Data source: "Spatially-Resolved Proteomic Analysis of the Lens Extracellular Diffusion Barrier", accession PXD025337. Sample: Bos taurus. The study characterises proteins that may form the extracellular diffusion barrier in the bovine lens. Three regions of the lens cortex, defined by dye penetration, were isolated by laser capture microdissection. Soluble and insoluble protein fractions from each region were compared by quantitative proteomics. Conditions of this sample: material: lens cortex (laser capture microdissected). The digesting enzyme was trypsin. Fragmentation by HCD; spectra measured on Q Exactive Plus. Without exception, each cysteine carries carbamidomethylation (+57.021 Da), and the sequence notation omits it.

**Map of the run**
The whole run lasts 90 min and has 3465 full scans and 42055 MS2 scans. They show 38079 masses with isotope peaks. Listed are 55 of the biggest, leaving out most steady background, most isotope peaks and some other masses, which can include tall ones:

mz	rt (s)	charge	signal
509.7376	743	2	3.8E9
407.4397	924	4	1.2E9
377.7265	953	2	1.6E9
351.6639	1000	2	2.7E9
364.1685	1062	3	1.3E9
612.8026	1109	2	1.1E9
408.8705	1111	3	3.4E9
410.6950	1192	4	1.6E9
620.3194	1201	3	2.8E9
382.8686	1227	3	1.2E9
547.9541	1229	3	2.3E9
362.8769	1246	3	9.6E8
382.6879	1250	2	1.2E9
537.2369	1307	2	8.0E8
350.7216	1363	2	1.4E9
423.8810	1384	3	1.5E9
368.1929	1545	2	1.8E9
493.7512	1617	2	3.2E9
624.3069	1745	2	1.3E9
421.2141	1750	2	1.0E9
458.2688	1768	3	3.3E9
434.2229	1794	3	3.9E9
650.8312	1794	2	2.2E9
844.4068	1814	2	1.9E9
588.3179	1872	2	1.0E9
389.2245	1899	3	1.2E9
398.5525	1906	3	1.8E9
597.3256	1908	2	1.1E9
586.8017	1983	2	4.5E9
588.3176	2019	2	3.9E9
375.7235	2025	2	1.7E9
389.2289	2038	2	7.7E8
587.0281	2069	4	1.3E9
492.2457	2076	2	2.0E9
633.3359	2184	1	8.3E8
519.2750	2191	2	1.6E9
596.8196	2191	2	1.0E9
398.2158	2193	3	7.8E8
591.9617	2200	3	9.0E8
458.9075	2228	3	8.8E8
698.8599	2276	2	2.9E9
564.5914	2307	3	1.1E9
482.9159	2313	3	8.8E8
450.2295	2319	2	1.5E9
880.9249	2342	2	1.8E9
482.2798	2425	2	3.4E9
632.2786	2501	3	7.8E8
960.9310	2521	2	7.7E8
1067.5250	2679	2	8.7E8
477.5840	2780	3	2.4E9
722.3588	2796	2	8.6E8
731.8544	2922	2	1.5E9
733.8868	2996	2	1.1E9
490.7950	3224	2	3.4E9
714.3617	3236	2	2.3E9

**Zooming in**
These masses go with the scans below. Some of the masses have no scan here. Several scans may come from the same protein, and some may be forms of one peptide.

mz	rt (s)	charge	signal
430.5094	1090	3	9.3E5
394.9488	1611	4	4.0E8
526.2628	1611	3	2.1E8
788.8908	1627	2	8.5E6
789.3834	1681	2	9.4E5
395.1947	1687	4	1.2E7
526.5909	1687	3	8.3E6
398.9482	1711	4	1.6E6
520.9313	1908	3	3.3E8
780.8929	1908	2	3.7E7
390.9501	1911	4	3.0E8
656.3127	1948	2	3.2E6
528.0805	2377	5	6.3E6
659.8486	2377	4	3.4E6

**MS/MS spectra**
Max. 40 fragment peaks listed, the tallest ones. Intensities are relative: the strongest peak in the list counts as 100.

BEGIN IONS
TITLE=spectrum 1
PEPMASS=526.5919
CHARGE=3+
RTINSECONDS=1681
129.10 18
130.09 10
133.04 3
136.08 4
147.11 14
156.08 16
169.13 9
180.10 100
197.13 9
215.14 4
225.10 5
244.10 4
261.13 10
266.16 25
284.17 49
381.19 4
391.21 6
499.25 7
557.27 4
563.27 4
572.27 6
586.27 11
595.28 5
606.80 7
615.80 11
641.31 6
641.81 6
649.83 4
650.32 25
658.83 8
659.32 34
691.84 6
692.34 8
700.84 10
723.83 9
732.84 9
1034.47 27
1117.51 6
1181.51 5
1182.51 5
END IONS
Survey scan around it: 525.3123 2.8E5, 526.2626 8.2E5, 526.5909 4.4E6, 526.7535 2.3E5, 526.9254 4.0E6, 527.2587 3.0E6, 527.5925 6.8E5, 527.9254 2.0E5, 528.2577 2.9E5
Match: LM(+15.99)SFRPICSAN(+0.98)HK [confident, 98%]
Source protein: Beta-crystallin A3 (CRYBA1, P11843)
Labelled peaks:
y1: 147.11
y2: 284.17
y5: 557.27
y10++: 615.80
y11++: 659.32
y12++: 732.84
b2: 261.13
y1-H2O: 129.10
y1-NH3: 130.09
y2-H2O: 266.16
y3-H2O: 381.19
y10-H2O++: 606.80
y11-H2O++: 650.32
y12-CH4SO++: 700.84
y12-H2O++: 723.83
b2-CH4SO: 197.13
internal SFR: 391.21
Imm-C(cam): 133.04

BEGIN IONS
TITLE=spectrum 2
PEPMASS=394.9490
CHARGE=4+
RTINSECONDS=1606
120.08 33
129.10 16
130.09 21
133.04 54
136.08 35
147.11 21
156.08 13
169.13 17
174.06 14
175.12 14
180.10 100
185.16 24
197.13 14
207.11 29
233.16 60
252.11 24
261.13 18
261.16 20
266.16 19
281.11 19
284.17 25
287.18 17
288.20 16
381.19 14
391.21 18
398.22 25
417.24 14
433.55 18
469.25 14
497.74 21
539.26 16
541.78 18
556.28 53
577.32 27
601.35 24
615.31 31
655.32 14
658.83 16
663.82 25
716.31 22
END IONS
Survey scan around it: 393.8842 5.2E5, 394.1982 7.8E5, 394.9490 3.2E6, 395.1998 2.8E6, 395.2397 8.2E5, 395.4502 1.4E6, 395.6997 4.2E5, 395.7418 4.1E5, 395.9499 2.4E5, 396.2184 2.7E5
Compared with scan 1, this peptide measures about 0.99 Da lighter. Recurring here: scan 1's b2, y1 and y2. Moved by the same mass, divided by the ion's charge: that scan's y5 to 556.28, y10++ to 615.31, y11++ to 658.83.
Match: LM(+15.99)SFRPICSANHK [confident, 99%]
Source protein: Beta-crystallin A3 (CRYBA1, P11843)
Labelled peaks:
y1: 147.11
y2: 284.17
y3: 398.22
y4: 469.25
y5: 556.28
y6: 716.31
y9++: 541.78
y10++: 615.31
y11++: 658.83
b2: 261.13
y1-H2O: 129.10
y1-NH3: 130.09
y2-H2O: 266.16
y3-NH3: 381.19
y5-NH3: 539.26
b2-CH4SO: 197.13
internal SFR: 391.21
Imm-F: 120.08
Imm-C(cam): 133.04

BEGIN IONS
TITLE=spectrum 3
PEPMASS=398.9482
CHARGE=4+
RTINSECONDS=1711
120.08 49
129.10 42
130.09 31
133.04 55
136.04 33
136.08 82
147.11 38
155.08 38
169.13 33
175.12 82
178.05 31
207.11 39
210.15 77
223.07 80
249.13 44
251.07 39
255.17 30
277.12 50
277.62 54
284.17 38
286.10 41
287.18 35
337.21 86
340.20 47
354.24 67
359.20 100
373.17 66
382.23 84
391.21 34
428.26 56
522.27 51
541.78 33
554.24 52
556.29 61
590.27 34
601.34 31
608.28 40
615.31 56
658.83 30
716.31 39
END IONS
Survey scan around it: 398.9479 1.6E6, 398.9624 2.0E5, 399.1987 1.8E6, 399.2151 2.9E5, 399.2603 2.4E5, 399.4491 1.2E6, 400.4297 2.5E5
Compared with scan 2, this peptide measures about 16.00 Da heavier. The peaks in common include that scan's y1, y2, y5, y6, y9++, y10++ and y11++. Moved by the same mass: scan 2's b2 to 277.12.
Match: LM(+31.99)SFRPICSANHK [probable, 90%]
Source protein: Beta-crystallin A3 (CRYBA1, P11843)
Labelled peaks:
y1: 147.11
y2: 284.17
y5: 556.29
y6: 716.31
y9++: 541.78
y10++: 615.31
y11++: 658.83
b2: 277.12
y1-H2O: 129.10
y1-NH3: 130.09
a2: 249.13
internal SFR: 391.21
internal M(+31.99)SFR: 554.24
Imm-F: 120.08
Imm-C(cam): 133.04

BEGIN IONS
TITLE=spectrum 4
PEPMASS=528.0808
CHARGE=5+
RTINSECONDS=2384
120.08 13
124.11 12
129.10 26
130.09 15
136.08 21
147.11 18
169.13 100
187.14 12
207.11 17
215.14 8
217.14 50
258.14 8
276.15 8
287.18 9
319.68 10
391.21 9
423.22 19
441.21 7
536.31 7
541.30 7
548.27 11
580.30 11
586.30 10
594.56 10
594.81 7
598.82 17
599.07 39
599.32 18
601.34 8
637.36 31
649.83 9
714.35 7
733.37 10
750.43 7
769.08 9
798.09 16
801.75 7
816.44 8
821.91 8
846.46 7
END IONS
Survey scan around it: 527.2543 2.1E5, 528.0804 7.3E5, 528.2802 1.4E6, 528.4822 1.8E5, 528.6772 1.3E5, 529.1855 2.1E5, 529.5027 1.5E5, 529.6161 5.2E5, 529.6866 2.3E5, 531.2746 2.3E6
Match: LMSFRPICSANHKESKITIFEK [probable, 90%]
Source protein: Beta-crystallin A3 (CRYBA1, P11843)
Labelled peaks:
y1: 147.11
y2: 276.15
y3: 423.22
y4: 536.31
y5: 637.36
y6: 750.43
y14++: 816.44
y19+++: 769.08
y20+++: 798.09
y1-H2O: 129.10
y1-NH3: 130.09
y2-H2O: 258.14
a2: 217.14
internal SFR: 391.21
Imm-F: 120.08

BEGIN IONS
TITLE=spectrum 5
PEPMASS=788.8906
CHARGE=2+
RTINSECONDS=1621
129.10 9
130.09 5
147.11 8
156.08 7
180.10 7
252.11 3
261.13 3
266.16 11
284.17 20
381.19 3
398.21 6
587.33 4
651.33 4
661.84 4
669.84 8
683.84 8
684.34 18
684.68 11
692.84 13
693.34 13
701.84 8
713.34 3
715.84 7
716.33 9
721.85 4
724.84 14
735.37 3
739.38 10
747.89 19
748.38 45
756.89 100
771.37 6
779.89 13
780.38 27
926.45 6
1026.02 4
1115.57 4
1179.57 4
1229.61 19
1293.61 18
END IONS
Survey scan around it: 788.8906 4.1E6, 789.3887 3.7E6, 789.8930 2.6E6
The same neutral mass as scan 2, in a different charge state and at about the same time. Recurring here: scan 2's b2, y1, y2 and y3.
Match: LM(+15.99)SFRPICSANHK [confident, 99%]
Source protein: Beta-crystallin A3 (CRYBA1, P11843)
Labelled peaks:
y1: 147.11
y2: 284.17
y3: 398.21
y8: 926.45
y10: 1229.61
b2: 261.13
b5: 651.33
b6: 748.38
b10: 1179.57
b11: 1293.61
b12++: 715.84
y1-H2O: 129.10
y1-NH3: 130.09
y2-H2O: 266.16
y3-NH3: 381.19
b5-CH4SO: 587.33
b10-CH4SO: 1115.57
parent-CH4SO++: 756.89
parent-H2O++: 779.89
parent-NH3++: 780.38

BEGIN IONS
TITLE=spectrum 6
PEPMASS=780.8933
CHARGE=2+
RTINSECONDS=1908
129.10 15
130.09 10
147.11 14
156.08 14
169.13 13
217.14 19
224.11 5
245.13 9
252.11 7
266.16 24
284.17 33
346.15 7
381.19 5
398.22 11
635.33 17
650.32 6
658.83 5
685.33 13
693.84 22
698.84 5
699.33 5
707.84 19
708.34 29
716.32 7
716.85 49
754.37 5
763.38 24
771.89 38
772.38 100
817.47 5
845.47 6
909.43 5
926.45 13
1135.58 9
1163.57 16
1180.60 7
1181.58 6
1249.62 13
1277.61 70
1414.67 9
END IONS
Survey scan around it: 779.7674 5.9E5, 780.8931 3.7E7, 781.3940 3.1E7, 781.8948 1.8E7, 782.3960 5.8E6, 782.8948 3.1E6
Against scan 5, this peptide measures about 15.99 Da lighter. Recurring here: scan 5's y1, y2, y3 and y8. Shifted by that mass, divided by the ion's charge: scan 5's b2 to 245.13, b5 to 635.33, b10 to 1163.57, b11 to 1277.61, b12++ to 707.84.
Match: LMSFRPICSANHK [confident, 99%]
Source protein: Beta-crystallin A3 (CRYBA1, P11843)
Labelled peaks:
y1: 147.11
y2: 284.17
y3: 398.22
y8: 926.45
y11++: 658.83
b2: 245.13
b5: 635.33
b7: 845.47
b10: 1163.57
b11: 1277.61
b12: 1414.67
b12++: 707.84
y1-H2O: 129.10
y1-NH3: 130.09
y2-H2O: 266.16
y3-NH3: 381.19
y8-NH3: 909.43
y11-NH3++: 650.32
b12-H2O++: 698.84
b12-NH3++: 699.33
a2: 217.14
a7: 817.47
a10: 1135.58
a11: 1249.62
parent-H2O++: 771.89
parent-NH3++: 772.38
internal NH-CO: 224.11
internal NH: 252.11
b12++ 13C: 708.34

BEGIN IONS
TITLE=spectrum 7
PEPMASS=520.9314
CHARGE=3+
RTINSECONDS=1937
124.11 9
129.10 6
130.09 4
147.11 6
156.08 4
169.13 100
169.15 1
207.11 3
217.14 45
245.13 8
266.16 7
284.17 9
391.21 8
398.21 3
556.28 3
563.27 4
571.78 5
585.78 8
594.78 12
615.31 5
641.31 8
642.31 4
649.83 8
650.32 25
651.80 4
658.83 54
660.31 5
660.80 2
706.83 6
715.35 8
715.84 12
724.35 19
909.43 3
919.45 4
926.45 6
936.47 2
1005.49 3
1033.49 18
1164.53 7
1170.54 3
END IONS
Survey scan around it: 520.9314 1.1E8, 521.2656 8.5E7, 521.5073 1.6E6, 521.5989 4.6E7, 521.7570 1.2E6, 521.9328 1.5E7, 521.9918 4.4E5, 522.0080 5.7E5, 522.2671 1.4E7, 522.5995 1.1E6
Same neutral mass as scan 6, at another charge and at about the same time. The peaks in common include that scan's b2, y1, y2, y3, y8 and y11++.
Match: LMSFRPICSANHK [confident, 99%]
Source protein: Beta-crystallin A3 (CRYBA1, P11843)
Labelled peaks:
y1: 147.11
y2: 284.17
y3: 398.21
y5: 556.28
y8: 926.45
y10++: 615.31
y11++: 658.83
y12++: 724.35
b2: 245.13
b8: 1005.49
y1-H2O: 129.10
y1-NH3: 130.09
y2-H2O: 266.16
y8-NH3: 909.43
y11-H2O++: 649.83
y11-NH3++: 650.32
y12-NH3++: 715.84
a2: 217.14
internal SFR: 391.21

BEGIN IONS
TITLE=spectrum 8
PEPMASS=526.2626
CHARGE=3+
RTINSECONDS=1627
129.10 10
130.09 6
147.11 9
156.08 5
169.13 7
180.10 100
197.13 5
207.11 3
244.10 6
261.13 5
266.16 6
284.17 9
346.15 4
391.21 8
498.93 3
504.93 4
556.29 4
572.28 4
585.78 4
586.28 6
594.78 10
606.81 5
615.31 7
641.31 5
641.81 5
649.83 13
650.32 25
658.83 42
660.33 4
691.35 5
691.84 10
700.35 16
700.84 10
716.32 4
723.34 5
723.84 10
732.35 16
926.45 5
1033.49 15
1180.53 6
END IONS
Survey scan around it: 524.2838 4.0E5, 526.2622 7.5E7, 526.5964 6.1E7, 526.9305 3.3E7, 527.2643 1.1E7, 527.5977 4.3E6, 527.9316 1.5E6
The same neutral mass as scan 5, at another charge and at about the same time. The peaks in common include that scan's b2, y1, y2 and y8.
Match: LM(+15.99)SFRPICSANHK [confident, 99%]
Source protein: Beta-crystallin A3 (CRYBA1, P11843)
Labelled peaks:
y1: 147.11
y2: 284.17
y5: 556.29
y6: 716.32
y8: 926.45
y10++: 615.31
y11++: 658.83
y12++: 732.35
b2: 261.13
y1-H2O: 129.10
y1-NH3: 130.09
y2-H2O: 266.16
y10-NH3++: 606.81
y11-H2O++: 649.83
y11-NH3++: 650.32
y12-CH4SO++: 700.35
y12-H2O++: 723.34
y12-NH3++: 723.84
b2-CH4SO: 197.13
parent-CH4SO+++: 504.93
internal SFR: 391.21

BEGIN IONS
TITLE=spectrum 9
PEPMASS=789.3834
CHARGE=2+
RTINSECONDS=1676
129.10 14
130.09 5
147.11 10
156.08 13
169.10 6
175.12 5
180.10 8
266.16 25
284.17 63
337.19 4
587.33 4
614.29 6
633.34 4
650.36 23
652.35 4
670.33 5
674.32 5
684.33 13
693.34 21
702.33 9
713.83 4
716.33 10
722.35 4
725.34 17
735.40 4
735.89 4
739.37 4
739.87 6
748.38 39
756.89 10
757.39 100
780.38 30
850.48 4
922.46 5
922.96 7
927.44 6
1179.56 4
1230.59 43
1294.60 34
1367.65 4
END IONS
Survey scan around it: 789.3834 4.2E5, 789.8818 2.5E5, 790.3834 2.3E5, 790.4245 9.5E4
Against scan 5, the neutral mass is about 0.99 Da heavier. Recurring here: that scan's b6, b10, y1 and y2. Shifted by that mass, divided by the ion's charge: scan 5's b11 to 1294.60, b12++ to 716.33, y8 to 927.44, y10 to 1230.59.
Match: LM(+15.99)SFRPICSAN(+0.98)HK [confident, 98%]
Source protein: Beta-crystallin A3 (CRYBA1, P11843)
Labelled peaks:
y1: 147.11
y2: 284.17
y8: 927.44
y10: 1230.59
b6: 748.38
b10: 1179.56
b11: 1294.60
b12++: 716.33
y1-H2O: 129.10
y1-NH3: 130.09
y2-H2O: 266.16
b5-CH4SO: 587.33
b12-CH4SO: 1367.65
parent-CH4SO++: 757.39
parent-H2O++: 780.38

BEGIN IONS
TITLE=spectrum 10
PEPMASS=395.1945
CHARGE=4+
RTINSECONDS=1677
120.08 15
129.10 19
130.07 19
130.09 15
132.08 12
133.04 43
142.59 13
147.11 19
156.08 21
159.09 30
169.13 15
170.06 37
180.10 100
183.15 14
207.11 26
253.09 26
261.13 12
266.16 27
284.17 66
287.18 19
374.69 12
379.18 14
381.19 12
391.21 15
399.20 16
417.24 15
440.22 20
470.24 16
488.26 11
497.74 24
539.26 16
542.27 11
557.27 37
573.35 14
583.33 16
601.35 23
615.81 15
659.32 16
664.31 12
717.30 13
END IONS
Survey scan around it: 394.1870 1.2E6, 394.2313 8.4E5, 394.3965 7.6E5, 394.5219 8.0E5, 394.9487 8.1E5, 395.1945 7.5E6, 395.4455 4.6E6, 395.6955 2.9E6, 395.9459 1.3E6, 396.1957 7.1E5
Same neutral mass as scan 1, at another charge and at about the same time. The peaks in common include that scan's b2, y1, y2, y5, y10++ and y11++.
Match: LM(+15.99)SFRPICSAN(+0.98)HK [confident, 99%]
Source protein: Beta-crystallin A3 (CRYBA1, P11843)
Labelled peaks:
y1: 147.11
y2: 284.17
y2++: 142.59
y3: 399.20
y4: 470.24
y5: 557.27
y6: 717.30
y9++: 542.27
y10++: 615.81
y11++: 659.32
b2: 261.13
b6++: 374.69
y1-H2O: 129.10
y1-NH3: 130.09
y2-H2O: 266.16
y3-H2O: 381.19
y5-H2O: 539.26
internal SFR: 391.21
internal SFRP: 488.26
Imm-F: 120.08
Imm-C(cam): 133.04

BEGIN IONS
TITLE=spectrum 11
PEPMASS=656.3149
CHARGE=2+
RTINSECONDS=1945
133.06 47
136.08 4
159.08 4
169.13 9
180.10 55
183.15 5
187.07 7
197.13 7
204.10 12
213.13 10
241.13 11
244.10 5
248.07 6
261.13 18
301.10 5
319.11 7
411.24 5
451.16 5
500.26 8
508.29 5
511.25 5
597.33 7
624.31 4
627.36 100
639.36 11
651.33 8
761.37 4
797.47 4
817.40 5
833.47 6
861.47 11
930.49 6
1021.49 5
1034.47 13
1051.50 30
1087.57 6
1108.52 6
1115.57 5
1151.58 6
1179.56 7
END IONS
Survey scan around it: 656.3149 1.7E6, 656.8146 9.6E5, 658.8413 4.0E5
Relative to scan 5, the neutral mass is about 265.15 Da lighter. Shared peaks include that scan's b2, b5 and b10. Shifted by that mass: scan 5's y3 to 133.06 (y1 here).
Match: LM(+15.99)SFRPICSAN [confident, 99%]
Source protein: Beta-crystallin A3 (CRYBA1, P11843)
Labelled peaks:
y1: 133.06
y2: 204.10
y4: 451.16
y7: 817.40
y9: 1051.50
b2: 261.13
b5: 651.33
b7: 861.47
b8: 1021.49
b8++: 511.25
b9: 1108.52
b10: 1179.56
y2-NH3: 187.07
y9-NH3: 1034.47
b2-CH4SO: 197.13
b7-CH4SO: 797.47
b10-CH4SO: 1115.57
a7: 833.47
a10: 1151.58
parent-CH4SO++: 624.31
internal CSA-H2O: 301.10
internal CSA: 319.11

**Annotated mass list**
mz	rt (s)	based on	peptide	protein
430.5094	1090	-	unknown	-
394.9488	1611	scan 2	LM(+15.99)SFRPICSANHK	CRYBA1
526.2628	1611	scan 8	LM(+15.99)SFRPICSANHK	CRYBA1
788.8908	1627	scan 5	LM(+15.99)SFRPICSANHK	CRYBA1
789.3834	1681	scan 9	LM(+15.99)SFRPICSAN(+0.98)HK	CRYBA1
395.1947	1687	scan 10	LM(+15.99)SFRPICSAN(+0.98)HK	CRYBA1
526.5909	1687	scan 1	LM(+15.99)SFRPICSAN(+0.98)HK	CRYBA1
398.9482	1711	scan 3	LM(+31.99)SFRPICSANHK	CRYBA1
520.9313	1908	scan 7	LMSFRPICSANHK	CRYBA1
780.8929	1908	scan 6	LMSFRPICSANHK	CRYBA1
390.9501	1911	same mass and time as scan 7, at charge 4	LMSFRPICSANHK	CRYBA1
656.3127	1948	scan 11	LM(+15.99)SFRPICSAN	CRYBA1
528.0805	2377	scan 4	LMSFRPICSANHKESKITIFEK	CRYBA1
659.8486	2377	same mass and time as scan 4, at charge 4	LMSFRPICSANHKESKITIFEK	CRYBA1

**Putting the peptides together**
- Scans 1, 2, 3, 4, 5, 6, 7, 8, 9, 10 and 11: 3 peptides of Beta-crystallin A3 (CRYBA1, P11843). These scans cover residues 110-131 of its 215 residues.